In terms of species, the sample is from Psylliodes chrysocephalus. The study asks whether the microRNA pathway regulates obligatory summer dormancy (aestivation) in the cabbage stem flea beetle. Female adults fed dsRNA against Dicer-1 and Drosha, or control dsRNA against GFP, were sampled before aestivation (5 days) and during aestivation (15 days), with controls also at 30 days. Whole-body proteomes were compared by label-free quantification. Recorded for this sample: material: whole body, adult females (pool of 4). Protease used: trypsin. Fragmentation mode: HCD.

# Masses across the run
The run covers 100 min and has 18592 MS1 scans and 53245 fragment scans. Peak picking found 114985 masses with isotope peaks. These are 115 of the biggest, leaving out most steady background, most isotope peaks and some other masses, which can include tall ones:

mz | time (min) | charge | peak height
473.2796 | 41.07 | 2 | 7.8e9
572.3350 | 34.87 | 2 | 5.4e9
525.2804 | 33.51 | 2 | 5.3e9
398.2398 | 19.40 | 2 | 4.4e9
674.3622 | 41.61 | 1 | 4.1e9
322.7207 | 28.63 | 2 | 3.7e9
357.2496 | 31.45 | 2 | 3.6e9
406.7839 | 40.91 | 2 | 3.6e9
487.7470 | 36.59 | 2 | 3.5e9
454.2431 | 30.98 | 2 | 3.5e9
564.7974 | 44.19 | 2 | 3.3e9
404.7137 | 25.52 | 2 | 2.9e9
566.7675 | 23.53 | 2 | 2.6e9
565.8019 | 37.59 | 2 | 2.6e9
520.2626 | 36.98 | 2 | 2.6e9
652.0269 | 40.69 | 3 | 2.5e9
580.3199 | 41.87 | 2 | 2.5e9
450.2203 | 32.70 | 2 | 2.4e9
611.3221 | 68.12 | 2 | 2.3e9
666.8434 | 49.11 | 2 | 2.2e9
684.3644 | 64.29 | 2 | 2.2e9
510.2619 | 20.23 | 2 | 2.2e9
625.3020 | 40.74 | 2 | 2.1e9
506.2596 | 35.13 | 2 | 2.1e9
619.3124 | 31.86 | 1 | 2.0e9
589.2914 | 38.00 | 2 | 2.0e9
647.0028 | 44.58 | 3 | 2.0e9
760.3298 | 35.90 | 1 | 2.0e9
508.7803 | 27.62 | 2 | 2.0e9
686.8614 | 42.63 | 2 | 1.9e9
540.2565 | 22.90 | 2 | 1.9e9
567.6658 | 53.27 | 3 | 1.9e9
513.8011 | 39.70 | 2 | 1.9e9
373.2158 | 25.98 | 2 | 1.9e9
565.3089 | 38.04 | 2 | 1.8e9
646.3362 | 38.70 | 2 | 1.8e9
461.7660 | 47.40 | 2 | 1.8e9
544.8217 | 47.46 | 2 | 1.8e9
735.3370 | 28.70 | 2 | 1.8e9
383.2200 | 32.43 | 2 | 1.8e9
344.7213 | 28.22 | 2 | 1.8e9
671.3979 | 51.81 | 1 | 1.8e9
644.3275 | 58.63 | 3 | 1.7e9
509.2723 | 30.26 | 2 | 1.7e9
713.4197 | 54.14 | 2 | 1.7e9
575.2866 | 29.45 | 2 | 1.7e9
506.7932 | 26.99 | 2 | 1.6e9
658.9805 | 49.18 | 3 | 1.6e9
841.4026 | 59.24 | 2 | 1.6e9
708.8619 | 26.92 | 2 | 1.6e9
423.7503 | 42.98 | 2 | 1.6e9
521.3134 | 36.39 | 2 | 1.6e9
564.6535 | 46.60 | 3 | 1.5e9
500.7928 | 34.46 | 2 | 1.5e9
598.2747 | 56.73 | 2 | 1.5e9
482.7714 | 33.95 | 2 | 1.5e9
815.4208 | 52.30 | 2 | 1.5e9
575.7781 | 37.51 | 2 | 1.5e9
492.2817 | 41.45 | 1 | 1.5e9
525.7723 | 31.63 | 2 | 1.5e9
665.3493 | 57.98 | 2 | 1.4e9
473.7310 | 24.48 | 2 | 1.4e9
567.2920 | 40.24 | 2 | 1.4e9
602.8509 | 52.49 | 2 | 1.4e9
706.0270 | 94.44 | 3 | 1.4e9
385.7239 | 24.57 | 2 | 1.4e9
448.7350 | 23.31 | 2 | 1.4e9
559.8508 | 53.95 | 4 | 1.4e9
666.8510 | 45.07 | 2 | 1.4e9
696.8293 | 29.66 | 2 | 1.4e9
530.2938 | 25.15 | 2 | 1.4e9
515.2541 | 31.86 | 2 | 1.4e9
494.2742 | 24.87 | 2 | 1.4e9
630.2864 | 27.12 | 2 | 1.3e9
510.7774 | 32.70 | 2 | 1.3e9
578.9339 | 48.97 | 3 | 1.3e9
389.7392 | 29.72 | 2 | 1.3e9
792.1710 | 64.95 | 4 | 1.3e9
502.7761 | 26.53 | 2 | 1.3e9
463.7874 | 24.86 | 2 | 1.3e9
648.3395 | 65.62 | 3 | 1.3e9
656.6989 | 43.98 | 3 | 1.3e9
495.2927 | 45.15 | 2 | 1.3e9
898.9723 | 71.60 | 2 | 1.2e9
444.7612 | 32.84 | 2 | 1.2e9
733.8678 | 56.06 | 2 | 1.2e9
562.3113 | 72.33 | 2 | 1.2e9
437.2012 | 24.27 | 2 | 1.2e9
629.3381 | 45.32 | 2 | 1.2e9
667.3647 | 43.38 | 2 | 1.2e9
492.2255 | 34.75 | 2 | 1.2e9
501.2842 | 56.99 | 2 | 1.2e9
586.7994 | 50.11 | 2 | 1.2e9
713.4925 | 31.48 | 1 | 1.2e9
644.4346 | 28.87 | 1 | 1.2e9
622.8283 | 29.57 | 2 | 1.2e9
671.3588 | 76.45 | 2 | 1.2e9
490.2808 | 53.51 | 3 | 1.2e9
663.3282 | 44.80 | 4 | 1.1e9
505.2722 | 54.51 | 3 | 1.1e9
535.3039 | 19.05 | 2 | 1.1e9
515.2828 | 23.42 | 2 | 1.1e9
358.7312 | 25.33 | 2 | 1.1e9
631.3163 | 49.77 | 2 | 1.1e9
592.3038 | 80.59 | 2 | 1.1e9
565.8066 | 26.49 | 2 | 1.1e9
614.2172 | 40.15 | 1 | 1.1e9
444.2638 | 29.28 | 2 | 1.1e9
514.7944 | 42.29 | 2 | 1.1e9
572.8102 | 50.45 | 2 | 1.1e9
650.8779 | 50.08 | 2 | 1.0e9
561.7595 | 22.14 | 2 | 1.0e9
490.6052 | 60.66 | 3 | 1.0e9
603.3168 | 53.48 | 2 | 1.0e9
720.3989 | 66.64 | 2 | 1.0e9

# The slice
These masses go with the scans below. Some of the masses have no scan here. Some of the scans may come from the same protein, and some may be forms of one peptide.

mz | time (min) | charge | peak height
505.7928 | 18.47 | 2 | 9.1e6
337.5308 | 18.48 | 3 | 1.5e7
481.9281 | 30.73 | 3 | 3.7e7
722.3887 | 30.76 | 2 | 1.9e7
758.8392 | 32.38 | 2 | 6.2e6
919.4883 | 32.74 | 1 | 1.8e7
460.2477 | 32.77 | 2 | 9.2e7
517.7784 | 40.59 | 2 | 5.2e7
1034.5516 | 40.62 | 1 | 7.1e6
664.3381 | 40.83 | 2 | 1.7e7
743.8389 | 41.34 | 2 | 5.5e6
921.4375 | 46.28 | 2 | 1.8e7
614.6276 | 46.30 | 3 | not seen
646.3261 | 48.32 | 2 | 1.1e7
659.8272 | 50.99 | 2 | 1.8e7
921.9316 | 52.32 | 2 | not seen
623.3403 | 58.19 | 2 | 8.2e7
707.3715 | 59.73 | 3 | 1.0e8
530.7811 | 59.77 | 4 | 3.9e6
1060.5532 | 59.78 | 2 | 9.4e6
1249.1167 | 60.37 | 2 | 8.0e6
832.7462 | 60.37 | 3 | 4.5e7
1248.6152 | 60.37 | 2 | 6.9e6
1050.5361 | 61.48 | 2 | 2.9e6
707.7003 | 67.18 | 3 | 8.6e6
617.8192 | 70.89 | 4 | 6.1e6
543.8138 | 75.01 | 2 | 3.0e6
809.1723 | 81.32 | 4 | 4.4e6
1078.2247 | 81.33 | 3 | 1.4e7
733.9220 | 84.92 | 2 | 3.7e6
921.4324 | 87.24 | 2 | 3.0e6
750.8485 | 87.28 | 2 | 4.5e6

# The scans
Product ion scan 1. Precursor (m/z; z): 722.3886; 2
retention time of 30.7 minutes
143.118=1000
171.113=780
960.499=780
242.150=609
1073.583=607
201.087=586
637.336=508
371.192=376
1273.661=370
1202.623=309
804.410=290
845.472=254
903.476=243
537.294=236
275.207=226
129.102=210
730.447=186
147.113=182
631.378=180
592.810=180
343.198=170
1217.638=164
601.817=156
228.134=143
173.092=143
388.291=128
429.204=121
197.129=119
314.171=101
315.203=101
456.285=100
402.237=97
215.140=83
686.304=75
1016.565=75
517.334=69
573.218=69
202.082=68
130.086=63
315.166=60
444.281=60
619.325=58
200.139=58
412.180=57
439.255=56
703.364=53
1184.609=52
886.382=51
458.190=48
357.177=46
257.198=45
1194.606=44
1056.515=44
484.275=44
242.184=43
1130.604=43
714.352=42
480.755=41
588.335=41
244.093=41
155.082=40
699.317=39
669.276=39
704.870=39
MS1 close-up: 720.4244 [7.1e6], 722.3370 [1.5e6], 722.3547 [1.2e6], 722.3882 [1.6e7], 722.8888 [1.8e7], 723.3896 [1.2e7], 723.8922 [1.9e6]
Peptide candidates:
1. GIAELDDVNEIKK: high
Peak labels:
129.102: y1-H2O+
130.086: y1-NH3+
143.118: a2+
147.113: y1+
171.113: b2+
173.092: internal AE-CO
201.087: internal AE
242.150: b3+
242.184: internal IK
244.093: internal NE
257.198: y2-H2O+
275.207: y2+
314.171: internal IAE
343.198: a4+
357.177: internal NEI
371.192: b4+
388.291: y3+
456.285: a5+
458.190: internal DVNE
480.755: y8++
484.275: b5+
517.334: y4+
537.294: y9++
592.810: y10-H2O++
601.817: y10++
631.378: y5+
637.336: y11++
730.447: y6+
845.472: y7+
960.499: y8+
1073.583: y9+
1184.609: y10-H2O+
1202.623: y10+
1273.661: y11+
Probably co-isolated: INSNLVTDSVSPAK [z=2] - b2+ 228.134, b3+ 315.166, y3+ 315.203, y4+ 402.237, y6+ 588.335, y7+ 703.364, y8+ 804.410, y9+ 903.476, y10+ 1016.565, y11+ 1130.604, y12+ 1217.638

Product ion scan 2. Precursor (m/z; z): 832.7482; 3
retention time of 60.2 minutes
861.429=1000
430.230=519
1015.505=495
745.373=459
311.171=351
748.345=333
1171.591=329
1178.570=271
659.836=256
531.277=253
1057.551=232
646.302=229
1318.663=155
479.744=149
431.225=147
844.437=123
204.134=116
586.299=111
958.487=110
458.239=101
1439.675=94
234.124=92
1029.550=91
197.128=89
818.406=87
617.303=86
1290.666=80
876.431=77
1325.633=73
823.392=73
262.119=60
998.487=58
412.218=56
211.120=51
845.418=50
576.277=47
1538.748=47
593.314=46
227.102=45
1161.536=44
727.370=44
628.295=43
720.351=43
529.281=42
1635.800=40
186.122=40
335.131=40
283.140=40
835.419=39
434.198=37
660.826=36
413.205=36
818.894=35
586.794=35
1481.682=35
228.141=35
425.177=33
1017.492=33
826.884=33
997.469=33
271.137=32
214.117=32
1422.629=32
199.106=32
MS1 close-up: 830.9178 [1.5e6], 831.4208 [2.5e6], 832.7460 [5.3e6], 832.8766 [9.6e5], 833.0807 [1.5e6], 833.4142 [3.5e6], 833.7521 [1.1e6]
Peptide candidates:
1. ARPEYMLPVNFYGNVVDTPEGK: high
Peak labels:
186.122: y2-H2O+
197.128: internal PV
199.106: internal TP
204.134: y2+
211.120: b2-NH3+
214.117: internal VN
227.102: internal PE
234.124: internal NF-CO
262.119: internal NF
311.171: internal PVN
412.218: y4-H2O+
413.205: y4-NH3+
430.230: y4+
458.239: internal PVNF
479.744: b8++
529.281: b9++
531.277: y5+
586.299: b10++
617.303: b5+
628.295: y6-H2O+
646.302: y6+
659.836: b11++
720.351: y13++
727.370: y7-H2O+
745.373: y7+
748.345: b6+
818.406: y15++
844.437: y8+
861.429: b7+
876.431: b15++
958.487: b8+
998.487: y10-NH3+
1015.505: y10+
1029.550: a9+
1057.551: b9+
1161.536: y11-NH3+
1171.591: b10+
1178.570: y11+
1290.666: a11+
1318.663: b11+
1325.633: y12+
1439.675: y13+
1538.748: b13+
1635.800: y15+

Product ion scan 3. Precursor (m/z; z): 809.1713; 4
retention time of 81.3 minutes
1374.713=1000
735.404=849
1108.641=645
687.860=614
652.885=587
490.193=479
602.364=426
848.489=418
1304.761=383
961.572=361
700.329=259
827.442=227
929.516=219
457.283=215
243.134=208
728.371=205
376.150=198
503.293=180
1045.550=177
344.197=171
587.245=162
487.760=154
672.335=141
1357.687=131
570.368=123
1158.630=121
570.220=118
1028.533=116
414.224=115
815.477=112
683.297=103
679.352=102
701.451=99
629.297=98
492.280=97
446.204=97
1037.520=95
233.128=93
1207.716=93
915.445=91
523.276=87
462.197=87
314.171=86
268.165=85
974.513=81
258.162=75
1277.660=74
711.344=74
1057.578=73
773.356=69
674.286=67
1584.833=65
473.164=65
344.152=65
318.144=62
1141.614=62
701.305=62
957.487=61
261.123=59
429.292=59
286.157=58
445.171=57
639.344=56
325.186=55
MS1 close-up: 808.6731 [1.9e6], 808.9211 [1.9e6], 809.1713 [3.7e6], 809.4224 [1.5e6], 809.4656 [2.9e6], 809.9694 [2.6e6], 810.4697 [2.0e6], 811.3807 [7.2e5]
Peptide candidates:
1. WVNTQVVFALPYDNPIPGYQNNVVNTLR with an M+2 precursor: high
Peak labels:
233.128: internal PY-CO
258.162: a2+
261.123: internal PY
268.165: internal IPG
286.157: b2+
318.144: internal PGY
325.186: internal NPI
376.150: internal PYD
446.204: internal PGYQ
490.193: internal PYDN
503.293: y4+
587.245: internal PYDNP
602.364: y5+
629.297: b5+
639.344: y11++
674.286: internal PGYQNN
679.352: y12-NH3++
687.860: y12++
700.329: internal PYDNPI
711.344: b6-NH3+
728.371: b6+
735.404: y13-H2O++
815.477: y7+
827.442: b7+
929.516: y8+
957.487: b8-NH3+
974.513: b8+
1028.533: b9-NH3+
1037.520: y18++
1045.550: b9+
1057.578: y9+
1141.614: b10-NH3+
1158.630: b10+
1277.660: y11+
1357.687: y12-NH3+
1374.713: y12+
1584.833: y14+

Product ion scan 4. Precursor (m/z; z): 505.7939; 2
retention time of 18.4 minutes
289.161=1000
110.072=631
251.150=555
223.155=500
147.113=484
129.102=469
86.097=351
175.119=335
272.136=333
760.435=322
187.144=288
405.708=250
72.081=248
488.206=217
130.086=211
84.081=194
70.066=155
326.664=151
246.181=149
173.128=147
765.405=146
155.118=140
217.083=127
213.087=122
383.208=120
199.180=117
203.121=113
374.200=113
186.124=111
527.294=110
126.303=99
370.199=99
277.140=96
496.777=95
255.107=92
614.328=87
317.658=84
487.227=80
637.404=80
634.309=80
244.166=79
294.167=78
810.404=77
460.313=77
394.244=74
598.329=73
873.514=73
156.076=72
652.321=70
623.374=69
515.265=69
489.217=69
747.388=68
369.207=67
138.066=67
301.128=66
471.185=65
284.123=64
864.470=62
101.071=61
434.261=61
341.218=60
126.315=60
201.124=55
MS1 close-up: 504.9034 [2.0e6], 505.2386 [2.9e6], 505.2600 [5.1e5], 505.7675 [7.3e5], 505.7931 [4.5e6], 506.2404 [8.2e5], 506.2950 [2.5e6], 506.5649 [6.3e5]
Peptide candidates:
1. HLHYTLVK: high
Peak labels:
72.081: imm V
84.081: imm K-NH3
86.097: imm L/I
110.072: imm H
129.102: y1-H2O+
130.086: y1-NH3+
147.113: y1+
223.155: a2+
246.181: y2+
251.150: b2+
301.128: internal HY
317.658: b5-H2O++
326.664: b5++
370.199: b3-H2O+
374.200: b6-H2O++
383.208: b6++
460.313: y4+
515.265: internal LHYT
623.374: y5+
634.309: b5-H2O+
652.321: b5+
747.388: b6-H2O+
760.435: y6+
765.405: b6+
864.470: b7+
873.514: y7+

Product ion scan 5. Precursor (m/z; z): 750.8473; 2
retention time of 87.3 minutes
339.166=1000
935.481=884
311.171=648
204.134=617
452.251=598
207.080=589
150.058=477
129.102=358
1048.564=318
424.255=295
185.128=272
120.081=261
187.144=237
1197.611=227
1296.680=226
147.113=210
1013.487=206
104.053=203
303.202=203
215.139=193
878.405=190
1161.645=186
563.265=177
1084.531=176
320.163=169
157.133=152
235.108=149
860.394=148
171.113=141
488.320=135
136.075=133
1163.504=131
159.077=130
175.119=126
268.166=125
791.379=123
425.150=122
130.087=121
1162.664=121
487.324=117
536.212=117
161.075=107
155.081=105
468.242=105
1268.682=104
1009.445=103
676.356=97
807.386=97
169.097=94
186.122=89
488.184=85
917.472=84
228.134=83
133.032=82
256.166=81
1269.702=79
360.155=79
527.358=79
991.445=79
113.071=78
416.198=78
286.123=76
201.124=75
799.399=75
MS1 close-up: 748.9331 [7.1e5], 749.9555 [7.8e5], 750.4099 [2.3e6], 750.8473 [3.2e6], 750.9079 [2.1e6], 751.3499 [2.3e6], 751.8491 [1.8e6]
Peptide candidates:
1. LAAC(cam)FLDSMATLGM: high
Peak labels:
104.053: imm M
120.081: imm F
150.058: y1+
157.133: a2+
185.128: b2+
207.080: y2+
256.166: b3+
320.163: y3+
416.198: b4+
563.265: b5+
676.356: b6+
791.379: b7+
860.394: b8-H2O+
878.405: b8+
991.445: b9-H2O+
1009.445: b9+
1163.504: b11-H2O+

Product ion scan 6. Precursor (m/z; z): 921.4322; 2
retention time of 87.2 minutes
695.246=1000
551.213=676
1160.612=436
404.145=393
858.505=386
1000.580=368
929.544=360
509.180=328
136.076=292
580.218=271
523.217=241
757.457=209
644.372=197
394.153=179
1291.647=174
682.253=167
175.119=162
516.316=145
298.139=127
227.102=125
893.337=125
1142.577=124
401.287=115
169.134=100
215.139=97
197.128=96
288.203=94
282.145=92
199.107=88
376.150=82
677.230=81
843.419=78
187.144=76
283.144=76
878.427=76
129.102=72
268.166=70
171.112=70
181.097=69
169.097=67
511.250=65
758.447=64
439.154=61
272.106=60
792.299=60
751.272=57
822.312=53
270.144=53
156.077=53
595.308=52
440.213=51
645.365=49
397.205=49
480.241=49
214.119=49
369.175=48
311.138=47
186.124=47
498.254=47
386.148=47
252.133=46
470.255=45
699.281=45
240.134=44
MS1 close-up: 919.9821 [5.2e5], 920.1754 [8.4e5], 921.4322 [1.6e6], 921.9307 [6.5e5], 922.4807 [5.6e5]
Peptide candidates:
1. (pyro)-QEYFMC(cam)AATLQDIIR: high
Peak labels:
136.076: imm Y
175.119: y1+
187.144: internal TL-CO
197.128: internal TL-H2O
215.139: internal TL
283.144: internal YF-CO
288.203: y2+
311.138: internal YF
376.150: a3+
401.287: y3+
404.145: b3+
516.316: y4+
523.217: a4+
551.213: b4+
644.372: y5+
682.253: b5+
757.457: y6+
858.505: y7+
929.544: y8+
1000.580: y9+
1160.612: y10+
1291.647: y11+

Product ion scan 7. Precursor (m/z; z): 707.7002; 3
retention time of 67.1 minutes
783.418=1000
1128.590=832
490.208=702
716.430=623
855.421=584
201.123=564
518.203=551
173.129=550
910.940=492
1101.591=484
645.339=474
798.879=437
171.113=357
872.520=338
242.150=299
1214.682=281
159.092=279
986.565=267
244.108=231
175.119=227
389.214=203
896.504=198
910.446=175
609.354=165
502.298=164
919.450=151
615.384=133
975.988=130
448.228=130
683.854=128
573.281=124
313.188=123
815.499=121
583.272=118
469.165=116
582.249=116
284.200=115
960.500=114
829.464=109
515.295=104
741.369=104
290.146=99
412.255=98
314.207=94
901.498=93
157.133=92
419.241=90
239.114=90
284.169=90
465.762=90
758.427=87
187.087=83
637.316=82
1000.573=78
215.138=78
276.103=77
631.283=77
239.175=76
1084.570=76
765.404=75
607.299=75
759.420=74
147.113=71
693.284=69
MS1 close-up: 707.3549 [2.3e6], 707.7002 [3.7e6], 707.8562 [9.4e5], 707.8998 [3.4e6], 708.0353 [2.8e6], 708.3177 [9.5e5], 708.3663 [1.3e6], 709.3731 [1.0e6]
Peptide candidates:
1. VAIQLN(deam)DTHPAMAIPELMR: high
Peak labels:
171.113: b2+
175.119: y1+
284.200: b3+
313.188: internal AIQ
412.255: b4+
419.241: y3+
469.165: internal N(deam)DTH
645.339: y5+
683.854: y12++
741.369: y13++
758.427: y6+
798.879: y14++
829.464: y7+
855.421: y15++
910.446: y16-H2O++
910.940: y16-NH3++
919.450: y16++
960.500: y8+
975.988: y17++
1128.590: y10+

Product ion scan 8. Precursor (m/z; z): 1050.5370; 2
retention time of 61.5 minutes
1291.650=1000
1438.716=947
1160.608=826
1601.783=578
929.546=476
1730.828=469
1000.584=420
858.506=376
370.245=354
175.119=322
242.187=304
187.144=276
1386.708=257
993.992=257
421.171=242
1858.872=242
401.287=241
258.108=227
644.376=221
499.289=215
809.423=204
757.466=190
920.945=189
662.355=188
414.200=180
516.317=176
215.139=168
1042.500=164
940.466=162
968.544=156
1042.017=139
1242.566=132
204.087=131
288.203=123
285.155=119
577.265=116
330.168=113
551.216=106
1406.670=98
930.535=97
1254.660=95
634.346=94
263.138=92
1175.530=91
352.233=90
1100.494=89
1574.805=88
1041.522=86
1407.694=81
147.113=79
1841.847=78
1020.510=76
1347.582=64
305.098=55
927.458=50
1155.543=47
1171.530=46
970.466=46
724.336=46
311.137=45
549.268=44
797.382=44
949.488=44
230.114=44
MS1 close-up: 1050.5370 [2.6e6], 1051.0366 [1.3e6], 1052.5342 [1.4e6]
Relative to scan 6, this peptide measures about 258.21 Da heavier. Recurring here: scan 6's y4+, y5+, y6+, y7+, y8+, y9+, y10+ and y11+. Shifted by that mass: scan 6's b3+ to 662.355 (b5+ here), b4+ to 809.423 (b6+ here), b5+ to 940.466 (b7+ here).
Peptide candidates:
1. LKQEYFMC(cam)AATLQDIIR: high
Peak labels:
175.119: y1+
187.144: internal TL-CO
215.139: internal TL
230.114: internal QE-CO
242.187: b2+
258.108: internal QE
288.203: y2+
311.137: internal YF
352.233: b3-H2O+
370.245: b3+
401.287: y3+
421.171: internal QEY
499.289: b4+
516.317: y4+
549.268: internal KQEY
577.265: b9-H2O++
644.376: y5+
662.355: b5+
757.466: y6+
809.423: b6+
858.506: y7+
920.945: y15-H2O++
929.546: y8+
940.466: b7+
993.992: y16++
1000.584: y9+
1041.522: precursor-H2O++
1042.017: precursor-NH3++
1100.494: b8+
1160.608: y10+
1171.530: b9+
1242.566: b10+
1291.650: y11+
1438.716: y12+
1601.783: y13+
1730.828: y14+
1841.847: y15-NH3+
1858.872: y15+

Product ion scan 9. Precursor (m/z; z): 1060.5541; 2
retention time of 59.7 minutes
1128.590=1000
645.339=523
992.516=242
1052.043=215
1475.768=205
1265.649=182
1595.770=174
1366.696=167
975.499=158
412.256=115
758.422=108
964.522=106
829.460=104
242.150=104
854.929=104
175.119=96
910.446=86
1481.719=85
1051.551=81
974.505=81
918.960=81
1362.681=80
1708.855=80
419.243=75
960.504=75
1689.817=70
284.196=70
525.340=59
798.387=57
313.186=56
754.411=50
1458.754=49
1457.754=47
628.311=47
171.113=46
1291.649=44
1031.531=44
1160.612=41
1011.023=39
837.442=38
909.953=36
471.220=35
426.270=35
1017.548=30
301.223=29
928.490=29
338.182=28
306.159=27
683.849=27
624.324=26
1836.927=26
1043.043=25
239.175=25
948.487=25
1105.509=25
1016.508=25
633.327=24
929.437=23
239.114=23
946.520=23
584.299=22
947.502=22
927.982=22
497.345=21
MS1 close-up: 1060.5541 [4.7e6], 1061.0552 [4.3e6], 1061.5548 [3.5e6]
Relative to scan 7, the neutral mass is about 0.99 Da lighter. Shared peaks include that scan's y1+, y3+, y5+, y6+, y7+, y8+, y10+ and y12++. Moved by the same mass, divided by the ion's charge: scan 7's y14++ to 798.387, y15++ to 854.929, y16++ to 918.960, y17++ to 975.499.
Peptide candidates:
1. VAIQLNDTHPAMAIPELMR: high
Peak labels:
171.113: b2+
175.119: y1+
239.114: internal TH
242.150: internal IQ
284.196: b3+
306.159: y2+
313.186: internal AIQ
412.256: b4+
419.243: y3+
426.270: internal AIQL
471.220: internal QLND
497.345: a5+
525.340: b5+
624.324: y11-H2O++
628.311: y5-NH3+
633.327: y11++
645.339: y5+
683.849: y12++
754.411: b7+
758.422: y6+
798.387: y14++
829.460: y7+
837.442: b8-H2O+
854.929: y15++
909.953: y16-H2O++
910.446: y16-NH3++
918.960: y16++
960.504: y8+
964.522: a9+
974.505: b9-H2O+
975.499: y17++
992.516: b9+
1011.023: y18++
1031.531: y9+
1051.551: precursor-H2O++
1052.043: precursor-NH3++
1128.590: y10+
1160.612: b11+
1265.649: y11+
1291.649: b12+
1362.681: b13+
1366.696: y12+
1457.754: b14-H2O+
1458.754: b14-NH3+
1475.768: b14+
1481.719: y13+
1595.770: y14+
1708.855: y15+

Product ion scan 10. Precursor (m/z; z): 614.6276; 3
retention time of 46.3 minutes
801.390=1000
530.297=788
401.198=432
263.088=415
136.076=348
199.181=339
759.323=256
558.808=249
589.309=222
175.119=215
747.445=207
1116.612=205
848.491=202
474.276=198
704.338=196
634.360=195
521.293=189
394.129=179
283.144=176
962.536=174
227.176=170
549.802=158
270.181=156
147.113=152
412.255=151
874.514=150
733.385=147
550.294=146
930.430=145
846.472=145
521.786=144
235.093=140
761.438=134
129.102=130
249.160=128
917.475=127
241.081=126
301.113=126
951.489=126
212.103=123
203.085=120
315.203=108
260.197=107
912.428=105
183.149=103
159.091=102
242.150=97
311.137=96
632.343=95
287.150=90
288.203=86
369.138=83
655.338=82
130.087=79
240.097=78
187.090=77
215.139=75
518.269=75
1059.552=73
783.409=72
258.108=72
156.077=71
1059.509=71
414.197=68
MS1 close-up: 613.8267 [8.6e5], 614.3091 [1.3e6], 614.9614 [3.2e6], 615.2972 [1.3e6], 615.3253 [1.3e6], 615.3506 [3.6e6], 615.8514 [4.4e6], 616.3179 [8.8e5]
Peptide candidates:
1. IINGEQQEEPDDWLR: high
Peak labels:
159.091: imm W
175.119: y1+
199.181: a2+
227.176: b2+
288.203: y2+
301.113: internal NGE
401.198: y6++
414.197: internal INGE
589.309: y4+
655.338: b6+
704.338: y5+
801.390: y6+
930.430: y7+
Probably co-isolated: IGPNTIC(cam)TILK [z=2] - y1+ 147.113, y2+ 260.197, y5+ 634.360, y6+ 747.445, y7+ 848.491, y8+ 962.536, y10+ 1116.612

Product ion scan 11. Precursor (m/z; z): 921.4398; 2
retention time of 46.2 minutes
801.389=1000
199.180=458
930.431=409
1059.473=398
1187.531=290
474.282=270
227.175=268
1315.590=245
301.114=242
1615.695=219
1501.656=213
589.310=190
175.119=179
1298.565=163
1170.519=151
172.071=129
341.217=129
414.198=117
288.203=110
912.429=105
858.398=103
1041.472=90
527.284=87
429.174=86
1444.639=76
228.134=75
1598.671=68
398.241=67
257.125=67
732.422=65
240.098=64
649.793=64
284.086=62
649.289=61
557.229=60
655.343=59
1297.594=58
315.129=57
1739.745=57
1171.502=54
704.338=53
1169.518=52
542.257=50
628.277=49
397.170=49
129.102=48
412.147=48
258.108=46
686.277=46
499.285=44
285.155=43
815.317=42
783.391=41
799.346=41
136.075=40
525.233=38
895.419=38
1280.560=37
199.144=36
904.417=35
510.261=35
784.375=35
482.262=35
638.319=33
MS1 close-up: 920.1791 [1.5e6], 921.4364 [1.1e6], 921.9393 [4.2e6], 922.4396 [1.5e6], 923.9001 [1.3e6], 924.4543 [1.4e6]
Same neutral mass as scan 10, at another charge and at about the same time. Shared peaks include scan 10's b2+, b6+, y1+, y2+, y4+, y5+, y6+ and y7+.
Peptide candidates:
1. IINGEQQEEPDDWLR: high
Peak labels:
172.071: internal NG
175.119: y1+
199.180: a2+
227.175: b2+
228.134: internal IN
240.098: internal EQ-H2O
257.125: internal QQ
258.108: internal EQ
285.155: internal ING
288.203: y2+
301.114: internal NGE
315.129: internal GEQ
341.217: b3+
398.241: b4+
414.198: internal INGE
429.174: internal NGEQ
474.282: y3+
499.285: a5+
510.261: b5-NH3+
527.284: b5+
589.310: y4+
638.319: b6-NH3+
649.289: y10-H2O++
649.793: y10-NH3++
655.343: b6+
704.338: y5+
783.391: b7+
799.346: y13-H2O++
801.389: y6+
895.419: b8-NH3+
930.431: y7+
1041.472: b9+
1059.473: y8+
1169.518: y9-H2O+
1170.519: y9-NH3+
1187.531: y9+
1297.594: y10-H2O+
1298.565: y10-NH3+
1315.590: y10+
1444.639: y11+
1501.656: y12+
1598.671: y13-NH3+
1615.695: y13+

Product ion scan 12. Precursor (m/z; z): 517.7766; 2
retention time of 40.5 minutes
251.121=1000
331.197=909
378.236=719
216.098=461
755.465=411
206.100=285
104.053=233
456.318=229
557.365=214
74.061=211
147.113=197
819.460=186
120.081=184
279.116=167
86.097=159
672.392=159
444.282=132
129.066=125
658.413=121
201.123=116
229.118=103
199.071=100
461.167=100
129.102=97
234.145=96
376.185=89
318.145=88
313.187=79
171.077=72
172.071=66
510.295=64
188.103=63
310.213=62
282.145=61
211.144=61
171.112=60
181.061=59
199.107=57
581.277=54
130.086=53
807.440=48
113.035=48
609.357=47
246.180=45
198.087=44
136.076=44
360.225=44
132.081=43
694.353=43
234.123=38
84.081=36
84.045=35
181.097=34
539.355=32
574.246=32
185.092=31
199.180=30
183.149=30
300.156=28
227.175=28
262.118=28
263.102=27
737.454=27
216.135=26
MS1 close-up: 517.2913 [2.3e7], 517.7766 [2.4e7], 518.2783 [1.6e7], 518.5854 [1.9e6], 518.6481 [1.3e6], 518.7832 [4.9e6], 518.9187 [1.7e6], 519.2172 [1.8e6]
Peptide candidates:
1. TNFDLLPSK: fairly high
Peak labels:
74.061: a1+
84.081: imm K-NH3
86.097: imm L/I
120.081: imm F
129.102: y1-H2O+
130.086: y1-NH3+
147.113: y1+
183.149: internal LP-CO
185.092: internal PS
188.103: a2+
198.087: b2-H2O+
199.071: b2-NH3+
199.180: internal LL-CO
201.123: internal DL-CO
211.144: internal LP
216.098: b2+
216.135: y2-H2O+
227.175: internal LL
229.118: internal DL
234.123: internal NF-CO
234.145: y2+
262.118: internal NF
263.102: internal FD
313.187: y3-H2O+
331.197: y3+
376.185: internal FDL
444.282: y4+
461.167: b4-NH3+
539.355: y5-H2O+
557.365: y5+
574.246: b5-NH3+
672.392: y6+
819.460: y7+

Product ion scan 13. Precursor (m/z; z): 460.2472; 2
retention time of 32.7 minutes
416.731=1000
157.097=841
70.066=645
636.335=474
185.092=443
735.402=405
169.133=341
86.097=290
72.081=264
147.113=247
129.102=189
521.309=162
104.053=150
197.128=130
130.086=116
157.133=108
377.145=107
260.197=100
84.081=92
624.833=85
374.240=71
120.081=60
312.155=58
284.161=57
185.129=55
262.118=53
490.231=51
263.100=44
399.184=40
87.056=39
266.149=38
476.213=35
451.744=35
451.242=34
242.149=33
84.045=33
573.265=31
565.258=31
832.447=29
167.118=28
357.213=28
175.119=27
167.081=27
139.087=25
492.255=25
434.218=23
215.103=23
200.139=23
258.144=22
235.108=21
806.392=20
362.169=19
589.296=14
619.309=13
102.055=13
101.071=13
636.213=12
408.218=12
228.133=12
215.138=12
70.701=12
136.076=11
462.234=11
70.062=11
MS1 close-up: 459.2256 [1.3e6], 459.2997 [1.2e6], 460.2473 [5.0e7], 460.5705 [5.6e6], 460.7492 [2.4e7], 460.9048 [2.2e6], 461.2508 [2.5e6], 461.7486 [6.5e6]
Peptide candidates:
1. SPVDFNLK: high
Peak labels:
70.066: imm P
72.081: imm V
84.081: imm K-NH3
86.097: imm L/I
87.056: imm N
120.081: imm F
129.102: y1-H2O+
130.086: y1-NH3+
147.113: y1+
157.097: a2+
167.081: b2-H2O+
169.133: internal PV-CO
185.092: b2+
197.128: internal PV
200.139: internal NL-CO
215.103: internal VD
228.133: internal NL
260.197: y2+
262.118: internal FN
266.149: b3-H2O+
284.161: b3+
312.155: internal PVD
357.213: y3-NH3+
362.169: internal VDF
374.240: y3+
377.145: internal DFN
399.184: b4+
408.218: y7-NH3++
416.731: y7++
451.242: precursor-H2O++
451.744: precursor-H2O++ 13C
476.213: internal VDFN
490.231: internal DFNL
521.309: y4+
573.265: internal PVDFN
619.309: y5-NH3+
636.335: y5+
735.402: y6+
832.447: y7+

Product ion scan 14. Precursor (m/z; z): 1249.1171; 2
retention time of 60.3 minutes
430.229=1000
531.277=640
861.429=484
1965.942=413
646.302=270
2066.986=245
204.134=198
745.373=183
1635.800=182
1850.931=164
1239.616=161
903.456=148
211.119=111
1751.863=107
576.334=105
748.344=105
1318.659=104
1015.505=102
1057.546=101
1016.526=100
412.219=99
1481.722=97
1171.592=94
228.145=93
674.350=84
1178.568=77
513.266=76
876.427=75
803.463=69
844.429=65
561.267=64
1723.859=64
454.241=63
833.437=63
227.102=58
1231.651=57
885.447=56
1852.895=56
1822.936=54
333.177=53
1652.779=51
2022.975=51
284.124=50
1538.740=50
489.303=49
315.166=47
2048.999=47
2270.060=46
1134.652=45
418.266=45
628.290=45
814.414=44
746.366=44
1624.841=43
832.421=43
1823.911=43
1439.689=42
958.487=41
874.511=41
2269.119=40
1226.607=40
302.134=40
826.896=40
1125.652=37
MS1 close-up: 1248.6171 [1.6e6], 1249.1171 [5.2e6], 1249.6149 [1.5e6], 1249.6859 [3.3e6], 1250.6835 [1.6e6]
Peptide candidates:
1. ARPEYMLPVNFYGNVVDTPEGK with an M+1 precursor: high
Peak labels:
204.134: y2+
211.119: b2-NH3+
227.102: internal PE
228.145: b2+
284.124: internal PEG
315.166: y3-H2O+
333.177: y3+
412.219: y4-H2O+
430.229: y4+
454.241: b4+
513.266: y5-H2O+
531.277: y5+
628.290: y6-H2O+
646.302: y6+
745.373: y7+
748.344: b6+
826.896: b14++
833.437: a7+
861.429: b7+
876.427: b15++
958.487: b8+
1015.505: y10+
1057.546: b9+
1171.592: b10+
1178.568: y11+
1239.616: precursor-H2O++
1318.659: b11+
1439.689: y13+
1481.722: b12+
1538.740: b13+
1635.800: y15+
1652.779: b14+
1723.859: a15+
1751.863: b15+
1822.936: a16+
1850.931: b16+
1965.942: b17+
2048.999: b18-H2O+
2066.986: b18+

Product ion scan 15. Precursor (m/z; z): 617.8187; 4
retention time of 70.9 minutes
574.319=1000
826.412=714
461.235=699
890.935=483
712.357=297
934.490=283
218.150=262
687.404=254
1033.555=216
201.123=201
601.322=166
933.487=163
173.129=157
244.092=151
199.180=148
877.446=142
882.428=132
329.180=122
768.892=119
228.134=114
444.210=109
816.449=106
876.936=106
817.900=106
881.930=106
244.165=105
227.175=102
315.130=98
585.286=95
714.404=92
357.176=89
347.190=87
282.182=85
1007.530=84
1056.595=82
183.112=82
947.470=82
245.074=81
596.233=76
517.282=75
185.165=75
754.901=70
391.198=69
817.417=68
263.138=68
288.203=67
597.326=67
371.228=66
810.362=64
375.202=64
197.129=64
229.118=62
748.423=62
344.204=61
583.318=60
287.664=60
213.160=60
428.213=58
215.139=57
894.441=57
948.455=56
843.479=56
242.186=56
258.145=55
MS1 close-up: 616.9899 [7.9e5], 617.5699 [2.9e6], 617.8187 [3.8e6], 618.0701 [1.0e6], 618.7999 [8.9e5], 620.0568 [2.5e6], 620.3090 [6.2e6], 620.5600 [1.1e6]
Peptide candidates: no reliable match

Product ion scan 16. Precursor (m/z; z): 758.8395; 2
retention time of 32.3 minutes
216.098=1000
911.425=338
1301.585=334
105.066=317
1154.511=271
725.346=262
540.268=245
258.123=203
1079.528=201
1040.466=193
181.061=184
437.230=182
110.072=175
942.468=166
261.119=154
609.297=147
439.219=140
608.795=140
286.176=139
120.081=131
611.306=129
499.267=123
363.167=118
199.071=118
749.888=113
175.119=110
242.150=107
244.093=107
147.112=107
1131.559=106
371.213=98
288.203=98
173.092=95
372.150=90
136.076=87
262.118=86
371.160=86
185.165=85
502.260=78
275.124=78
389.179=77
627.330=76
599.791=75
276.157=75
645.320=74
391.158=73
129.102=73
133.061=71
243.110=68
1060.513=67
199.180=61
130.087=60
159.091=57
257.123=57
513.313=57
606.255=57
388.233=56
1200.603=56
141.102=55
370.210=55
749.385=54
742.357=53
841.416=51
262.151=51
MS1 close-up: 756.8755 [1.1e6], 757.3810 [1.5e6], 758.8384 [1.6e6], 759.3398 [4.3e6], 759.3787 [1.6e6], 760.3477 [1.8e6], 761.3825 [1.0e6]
Peptide candidates:
1. SQFNEWNATYEK: high
Peak labels:
120.081: imm F
129.102: y1-H2O+
130.087: y1-NH3+
136.076: imm Y
147.112: y1+
159.091: imm W
173.092: internal AT
199.071: b2-NH3+
216.098: b2+
244.093: internal NE
262.118: internal FN
276.157: y2+
363.167: b3+
391.158: internal FNE
439.219: y3+
540.268: y4+
606.255: b5+
611.306: y5+
725.346: y6+
911.425: y7+
1040.466: y8+
1154.511: y9+
1301.585: y10+

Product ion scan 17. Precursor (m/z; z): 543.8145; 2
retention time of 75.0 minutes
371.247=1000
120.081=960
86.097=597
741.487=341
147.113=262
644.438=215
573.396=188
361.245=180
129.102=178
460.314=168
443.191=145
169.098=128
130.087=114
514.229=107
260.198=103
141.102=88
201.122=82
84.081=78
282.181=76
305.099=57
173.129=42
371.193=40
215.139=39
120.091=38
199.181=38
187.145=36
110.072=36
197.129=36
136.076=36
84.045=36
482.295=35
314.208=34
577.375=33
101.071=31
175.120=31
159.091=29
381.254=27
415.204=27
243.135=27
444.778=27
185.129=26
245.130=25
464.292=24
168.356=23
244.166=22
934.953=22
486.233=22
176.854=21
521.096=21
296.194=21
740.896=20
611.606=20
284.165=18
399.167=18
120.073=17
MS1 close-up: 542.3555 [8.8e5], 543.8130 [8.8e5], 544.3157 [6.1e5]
Peptide candidates:
1. (pyro)-QSFPALVTIK: high
Peak labels:
84.045: a1+
84.081: imm K-NH3
86.097: imm L/I
101.071: imm Q
120.081: imm F
129.102: y1-H2O+
130.087: y1-NH3+
141.102: internal PA-CO
147.113: y1+
169.098: internal PA
173.129: internal VT-CO
185.129: internal AL
187.145: internal TI-CO
197.129: internal TI-H2O
201.122: internal VT
215.139: internal TI
245.130: internal FP
260.198: y2+
282.181: internal PAL
314.208: y6-NH3++
361.245: y3+
371.247: y7++
443.191: b4+
444.778: y8++
460.314: y4+
482.295: internal PALVT
486.233: a5+
514.229: b5+
573.396: y5+
644.438: y6+
741.487: y7+

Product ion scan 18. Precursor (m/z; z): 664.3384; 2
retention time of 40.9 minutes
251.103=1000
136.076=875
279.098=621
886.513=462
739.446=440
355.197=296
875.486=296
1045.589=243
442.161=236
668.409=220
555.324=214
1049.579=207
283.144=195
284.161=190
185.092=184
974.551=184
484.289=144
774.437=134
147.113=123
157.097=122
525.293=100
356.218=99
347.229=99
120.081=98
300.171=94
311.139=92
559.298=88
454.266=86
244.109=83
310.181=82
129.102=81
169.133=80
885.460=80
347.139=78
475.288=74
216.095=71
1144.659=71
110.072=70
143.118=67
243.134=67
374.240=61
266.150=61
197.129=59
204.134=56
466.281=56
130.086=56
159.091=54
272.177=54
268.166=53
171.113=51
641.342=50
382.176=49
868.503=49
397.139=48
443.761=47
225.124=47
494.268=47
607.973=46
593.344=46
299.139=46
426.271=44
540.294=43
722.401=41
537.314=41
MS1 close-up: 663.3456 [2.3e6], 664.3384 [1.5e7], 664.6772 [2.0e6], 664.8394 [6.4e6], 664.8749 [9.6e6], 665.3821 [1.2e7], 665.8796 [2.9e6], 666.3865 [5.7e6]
Peptide candidates:
1. DYYFALAHTVK: high
Peak labels:
110.072: imm H
120.081: imm F
129.102: y1-H2O+
130.086: y1-NH3+
136.076: imm Y
147.113: y1+
251.103: a2+
279.098: b2+
283.144: internal YF-CO
311.139: internal YF
347.229: y3+
382.176: internal YFA
442.161: b3+
443.761: y8++
466.281: y4-H2O+
484.289: y4+
525.293: y9++
537.314: y5-H2O+
555.324: y5+
668.409: y6+
739.446: y7+
868.503: y8-H2O+
886.513: y8+
1049.579: y9+
Probably co-isolated: SPVAVTGEITGLGK [z=2] - b2+ 185.092, y2+ 204.134, b3+ 284.161, b4+ 355.197, y4+ 374.240, b5+ 454.266, y5+ 475.288, y8+ 774.437, y9+ 875.486, y10+ 974.551, y11+ 1045.589, y12+ 1144.659

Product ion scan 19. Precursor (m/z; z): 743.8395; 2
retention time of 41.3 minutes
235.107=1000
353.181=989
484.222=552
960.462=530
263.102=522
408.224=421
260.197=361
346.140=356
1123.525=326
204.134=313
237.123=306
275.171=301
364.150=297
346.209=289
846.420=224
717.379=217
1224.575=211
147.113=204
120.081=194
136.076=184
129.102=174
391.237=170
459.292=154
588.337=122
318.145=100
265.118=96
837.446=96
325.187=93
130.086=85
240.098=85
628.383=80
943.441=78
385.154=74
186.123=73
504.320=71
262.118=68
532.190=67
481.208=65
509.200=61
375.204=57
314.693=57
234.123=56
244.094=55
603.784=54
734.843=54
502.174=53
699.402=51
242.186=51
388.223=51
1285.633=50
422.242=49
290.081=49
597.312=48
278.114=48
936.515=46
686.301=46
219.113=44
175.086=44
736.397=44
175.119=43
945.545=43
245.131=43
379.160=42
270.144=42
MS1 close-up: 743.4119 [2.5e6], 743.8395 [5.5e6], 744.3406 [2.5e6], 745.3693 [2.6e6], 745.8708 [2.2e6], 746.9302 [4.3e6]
Peptide candidates:
1. DFTYNEEELAAGK: high
Peak labels:
120.081: imm F
129.102: y1-H2O+
130.086: y1-NH3+
136.076: imm Y
147.113: y1+
186.123: y2-H2O+
204.134: y2+
235.107: a2+
237.123: internal TY-CO
244.094: internal NE
263.102: b2+
265.118: internal TY
275.171: y3+
278.114: internal YN
346.140: b3-H2O+
346.209: y4+
364.150: b3+
379.160: internal TYN
459.292: y5+
502.174: internal NEEE
509.200: b4-H2O+
588.337: y6+
603.784: y11-H2O++
717.379: y7+
846.420: y8+
943.441: y9-NH3+
960.462: y9+
1123.525: y10+
1224.575: y11+

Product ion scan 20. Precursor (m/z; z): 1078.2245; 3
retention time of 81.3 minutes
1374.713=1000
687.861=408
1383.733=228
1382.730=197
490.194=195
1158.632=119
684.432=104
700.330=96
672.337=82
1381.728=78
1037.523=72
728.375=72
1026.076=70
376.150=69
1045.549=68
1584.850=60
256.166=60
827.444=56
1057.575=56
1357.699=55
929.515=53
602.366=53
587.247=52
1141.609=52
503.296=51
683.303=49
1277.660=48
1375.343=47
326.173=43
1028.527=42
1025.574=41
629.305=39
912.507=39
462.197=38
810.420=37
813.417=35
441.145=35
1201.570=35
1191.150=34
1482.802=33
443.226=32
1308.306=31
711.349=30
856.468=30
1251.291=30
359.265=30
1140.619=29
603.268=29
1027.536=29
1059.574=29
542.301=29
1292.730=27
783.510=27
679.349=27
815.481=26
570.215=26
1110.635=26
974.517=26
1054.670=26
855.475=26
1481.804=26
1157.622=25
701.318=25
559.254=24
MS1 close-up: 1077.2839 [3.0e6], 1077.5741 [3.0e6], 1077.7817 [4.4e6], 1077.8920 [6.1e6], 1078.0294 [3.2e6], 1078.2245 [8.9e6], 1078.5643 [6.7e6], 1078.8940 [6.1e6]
Peptide candidates:
1. WVNTQVVFALPYDNPIPGYQNNVVNTLR with an M+1 precursor: high
Peak labels:
376.150: internal PYD
443.226: internal VNTQ
490.194: internal PYDN
503.296: y4+
587.247: internal PYDNP
602.366: y5+
629.305: b5+
679.349: y12-NH3++
687.861: y12++
700.330: internal PYDNPI
711.349: b6-NH3+
728.375: b6+
810.420: b7-NH3+
815.481: y7+
827.444: b7+
929.515: y8+
974.517: b8+
1027.536: b9-H2O+
1028.527: b9-NH3+
1037.523: y18++
1045.549: b9+
1057.575: y9+
1140.619: b10-H2O+
1141.609: b10-NH3+
1158.632: b10+
1277.660: y11+
1357.699: y12-NH3+
1374.713: y12+
1584.850: y14+

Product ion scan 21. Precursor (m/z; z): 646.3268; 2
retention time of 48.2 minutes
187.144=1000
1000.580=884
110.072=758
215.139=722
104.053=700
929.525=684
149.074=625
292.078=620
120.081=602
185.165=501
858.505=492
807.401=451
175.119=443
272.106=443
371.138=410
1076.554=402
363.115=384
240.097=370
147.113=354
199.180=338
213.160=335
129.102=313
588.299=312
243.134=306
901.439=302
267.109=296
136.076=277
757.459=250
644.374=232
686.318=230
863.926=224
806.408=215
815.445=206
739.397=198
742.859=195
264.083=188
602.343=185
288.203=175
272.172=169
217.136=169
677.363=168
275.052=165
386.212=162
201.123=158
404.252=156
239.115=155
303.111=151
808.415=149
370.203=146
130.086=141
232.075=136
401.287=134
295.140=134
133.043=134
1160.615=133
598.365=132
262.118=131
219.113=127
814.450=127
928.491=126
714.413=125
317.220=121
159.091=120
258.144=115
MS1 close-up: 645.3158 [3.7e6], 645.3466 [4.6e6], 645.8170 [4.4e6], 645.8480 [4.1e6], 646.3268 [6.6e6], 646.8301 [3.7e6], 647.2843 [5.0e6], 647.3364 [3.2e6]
Relative to scan 8, this peptide measures about 808.42 Da lighter. The peaks in common include scan 8's y1+, y2+, y3+, y5+, y6+, y7+, y9+ and y10+. Moved by the same mass: that scan's b8+ to 292.078 (b2+ here), b9+ to 363.115 (b3+ here).
Peptide candidates:
1. MC(cam)AATLQDIIR: high
Peak labels:
104.053: imm M
133.043: imm C(cam)
175.119: y1+
264.083: a2+
288.203: y2+
292.078: b2+
303.111: internal C(cam)AA
363.115: b3+
401.287: y3+
644.374: y5+
757.459: y6+
858.505: y7+
1000.580: y9+
1160.615: y10+

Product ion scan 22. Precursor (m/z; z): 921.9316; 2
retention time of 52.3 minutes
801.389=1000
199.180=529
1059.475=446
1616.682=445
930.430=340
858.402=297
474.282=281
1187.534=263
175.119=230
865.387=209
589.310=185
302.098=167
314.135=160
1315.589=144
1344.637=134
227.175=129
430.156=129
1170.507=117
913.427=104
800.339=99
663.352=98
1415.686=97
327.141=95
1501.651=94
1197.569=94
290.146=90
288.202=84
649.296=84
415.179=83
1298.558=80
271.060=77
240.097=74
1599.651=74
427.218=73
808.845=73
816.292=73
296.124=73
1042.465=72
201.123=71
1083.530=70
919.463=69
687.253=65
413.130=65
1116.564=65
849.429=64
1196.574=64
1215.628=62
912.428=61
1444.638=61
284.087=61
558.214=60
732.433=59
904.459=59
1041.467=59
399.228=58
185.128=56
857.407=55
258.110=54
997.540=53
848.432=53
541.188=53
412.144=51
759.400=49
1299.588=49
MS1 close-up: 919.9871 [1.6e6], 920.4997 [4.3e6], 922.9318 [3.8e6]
Against scan 11, this peptide measures about 0.98 Da heavier. Recurring here: scan 11's y4+, y6+, y7+, y8+, y9+, y10+, y11+ and y12+. Shifted by that mass: that scan's b4+ to 399.228, b9+ to 1042.465, y13+ to 1616.682.
Peptide candidates:
1. IIN(deam)GEQQEEPDDWLR: high
Peak labels:
175.119: y1+
199.180: a2+
227.175: b2+
240.097: internal EQ-H2O
258.110: internal EQ
284.087: internal N(deam)GE-H2O
288.202: y2+
302.098: internal N(deam)GE
399.228: b4+
415.179: internal IN(deam)GE
430.156: internal N(deam)GEQ
474.282: y3+
589.310: y4+
649.296: y10-H2O++
800.339: y13-NH3++
801.389: y6+
808.845: y13++
865.387: y14++
912.428: y7-H2O+
913.427: b8+
930.430: y7+
1041.467: y8-H2O+
1042.465: b9+
1059.475: y8+
1170.507: y9-NH3+
1187.534: y9+
1298.558: y10-NH3+
1315.589: y10+
1444.638: y11+
1501.651: y12+
1599.651: y13-NH3+
1616.682: y13+

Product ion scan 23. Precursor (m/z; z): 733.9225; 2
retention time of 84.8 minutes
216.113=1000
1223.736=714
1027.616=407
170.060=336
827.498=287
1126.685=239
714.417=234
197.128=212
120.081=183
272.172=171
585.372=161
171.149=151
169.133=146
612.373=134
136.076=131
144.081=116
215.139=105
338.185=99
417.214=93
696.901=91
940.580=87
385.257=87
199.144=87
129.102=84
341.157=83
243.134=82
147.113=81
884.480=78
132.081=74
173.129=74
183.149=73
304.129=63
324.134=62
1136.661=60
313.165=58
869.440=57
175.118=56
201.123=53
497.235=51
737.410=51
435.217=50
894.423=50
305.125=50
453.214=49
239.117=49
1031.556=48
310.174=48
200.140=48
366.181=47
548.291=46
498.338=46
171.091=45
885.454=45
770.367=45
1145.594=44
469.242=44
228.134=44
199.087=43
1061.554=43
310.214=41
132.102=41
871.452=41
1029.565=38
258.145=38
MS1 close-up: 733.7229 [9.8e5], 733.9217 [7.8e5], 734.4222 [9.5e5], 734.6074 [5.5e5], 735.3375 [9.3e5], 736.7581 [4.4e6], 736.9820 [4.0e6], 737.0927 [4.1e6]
Peptide candidates:
1. (cam)-WPVSLLESILPR: medium
Peak labels:
169.133: internal PV-CO
173.129: internal SL-CO
175.118: y1+
197.128: internal PV
201.123: internal SL
215.139: internal LE-CO
216.113: a1+
243.134: internal LE
272.172: y2+
313.165: a2+
341.157: b2+
385.257: y3+
498.338: y4+
585.372: y5+
612.373: y11++
714.417: y6+
827.498: y7+
940.580: y8+
1027.616: y9+
1126.685: y10+
1223.736: y11+

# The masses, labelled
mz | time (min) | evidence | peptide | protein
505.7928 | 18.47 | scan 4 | HLHYTLVK | Alpha-1,4 glucan phosphorylase (A0A9P0CIF6)
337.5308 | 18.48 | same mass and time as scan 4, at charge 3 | HLHYTLVK | Alpha-1,4 glucan phosphorylase (A0A9P0CIF6)
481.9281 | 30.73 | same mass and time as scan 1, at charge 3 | GIAELDDVNEIKK | Alpha-1,4 glucan phosphorylase (A0A9P0CIF6)
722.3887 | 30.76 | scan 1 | GIAELDDVNEIKK | Alpha-1,4 glucan phosphorylase (A0A9P0CIF6)
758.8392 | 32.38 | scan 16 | SQFNEWNATYEK | V-type proton ATPase subunit C (A0A9P0D8M1)
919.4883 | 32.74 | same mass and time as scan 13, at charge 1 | SPVDFNLK | Alpha-1,4 glucan phosphorylase (A0A9P0CIF6)
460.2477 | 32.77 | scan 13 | SPVDFNLK | Alpha-1,4 glucan phosphorylase (A0A9P0CIF6)
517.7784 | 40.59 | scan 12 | TNFDLLPSK | Alpha-1,4 glucan phosphorylase (A0A9P0CIF6)
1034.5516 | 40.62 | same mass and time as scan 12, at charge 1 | TNFDLLPSK | Alpha-1,4 glucan phosphorylase (A0A9P0CIF6)
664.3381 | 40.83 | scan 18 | DYYFALAHTVK | Alpha-1,4 glucan phosphorylase (A0A9P0CIF6)
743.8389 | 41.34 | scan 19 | DFTYNEEELAAGK | V-type proton ATPase subunit C (A0A9P0D8M1)
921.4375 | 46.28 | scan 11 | IINGEQQEEPDDWLR | Alpha-1,4 glucan phosphorylase (A0A9P0CIF6)
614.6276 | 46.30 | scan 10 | IINGEQQEEPDDWLR | Alpha-1,4 glucan phosphorylase (A0A9P0CIF6)
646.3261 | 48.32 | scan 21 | MC(cam)AATLQDIIR | Alpha-1,4 glucan phosphorylase (A0A9P0CIF6)
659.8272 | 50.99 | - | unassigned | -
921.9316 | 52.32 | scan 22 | IIN(deam)GEQQEEPDDWLR | Alpha-1,4 glucan phosphorylase (A0A9P0CIF6)
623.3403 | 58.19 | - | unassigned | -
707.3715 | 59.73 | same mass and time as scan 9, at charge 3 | VAIQLNDTHPAMAIPELMR | Alpha-1,4 glucan phosphorylase (A0A9P0CIF6)
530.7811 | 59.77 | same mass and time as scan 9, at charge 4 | VAIQLNDTHPAMAIPELMR | Alpha-1,4 glucan phosphorylase (A0A9P0CIF6)
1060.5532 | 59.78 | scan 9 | VAIQLNDTHPAMAIPELMR | Alpha-1,4 glucan phosphorylase (A0A9P0CIF6)
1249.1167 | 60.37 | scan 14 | ARPEYMLPVNFYGNVVDTPEGK with an M+1 precursor | Alpha-1,4 glucan phosphorylase (A0A9P0CIF6)
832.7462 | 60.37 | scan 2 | ARPEYMLPVNFYGNVVDTPEGK | Alpha-1,4 glucan phosphorylase (A0A9P0CIF6)
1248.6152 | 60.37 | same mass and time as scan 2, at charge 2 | ARPEYMLPVNFYGNVVDTPEGK | Alpha-1,4 glucan phosphorylase (A0A9P0CIF6)
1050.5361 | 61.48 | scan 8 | LKQEYFMC(cam)AATLQDIIR | Alpha-1,4 glucan phosphorylase (A0A9P0CIF6)
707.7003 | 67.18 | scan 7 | VAIQLN(deam)DTHPAMAIPELMR | Alpha-1,4 glucan phosphorylase (A0A9P0CIF6)
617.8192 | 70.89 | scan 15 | unassigned | -
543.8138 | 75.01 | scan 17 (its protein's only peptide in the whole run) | (pyro)-QSFPALVTIK | Cadherin domain-containing protein (A0A9P0D7V2) (rests on one peptide)
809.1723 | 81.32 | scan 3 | WVNTQVVFALPYDNPIPGYQNNVVNTLR with an M+2 precursor | Alpha-1,4 glucan phosphorylase (A0A9P0CIF6)
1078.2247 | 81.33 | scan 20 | WVNTQVVFALPYDNPIPGYQNNVVNTLR with an M+1 precursor | Alpha-1,4 glucan phosphorylase (A0A9P0CIF6)
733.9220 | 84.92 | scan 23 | (cam)-WPVSLLESILPR (uncertain) | Alpha-1,4 glucan phosphorylase (A0A9P0CIF6), if the peptide is right
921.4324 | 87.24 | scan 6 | (pyro)-QEYFMC(cam)AATLQDIIR | Alpha-1,4 glucan phosphorylase (A0A9P0CIF6)
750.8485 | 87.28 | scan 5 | LAAC(cam)FLDSMATLGM | Alpha-1,4 glucan phosphorylase (A0A9P0CIF6)

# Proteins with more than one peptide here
- Scans 1, 2, 3, 4, 5, 6, 7, 8, 9, 10, 11, 12, 13, 14, 18, 20, 21 and 22: 13 peptides of Alpha-1,4 glucan phosphorylase (PSYICH_LOCUS817, A0A9P0CIF6). These scans cover residues 18-30, 35-42, 51-61, 140-153, 171-185, 193-214, 216-243, 249-256, 294-310 and 325-352 of its 847 residues. Scan 23 may belong here too.
- Scans 16 and 19: 2 peptides of V-type proton ATPase subunit C (PSYICH_LOCUS14409, A0A9P0D8M1). These scans cover residues 254-265 and 312-324 of its 447 residues.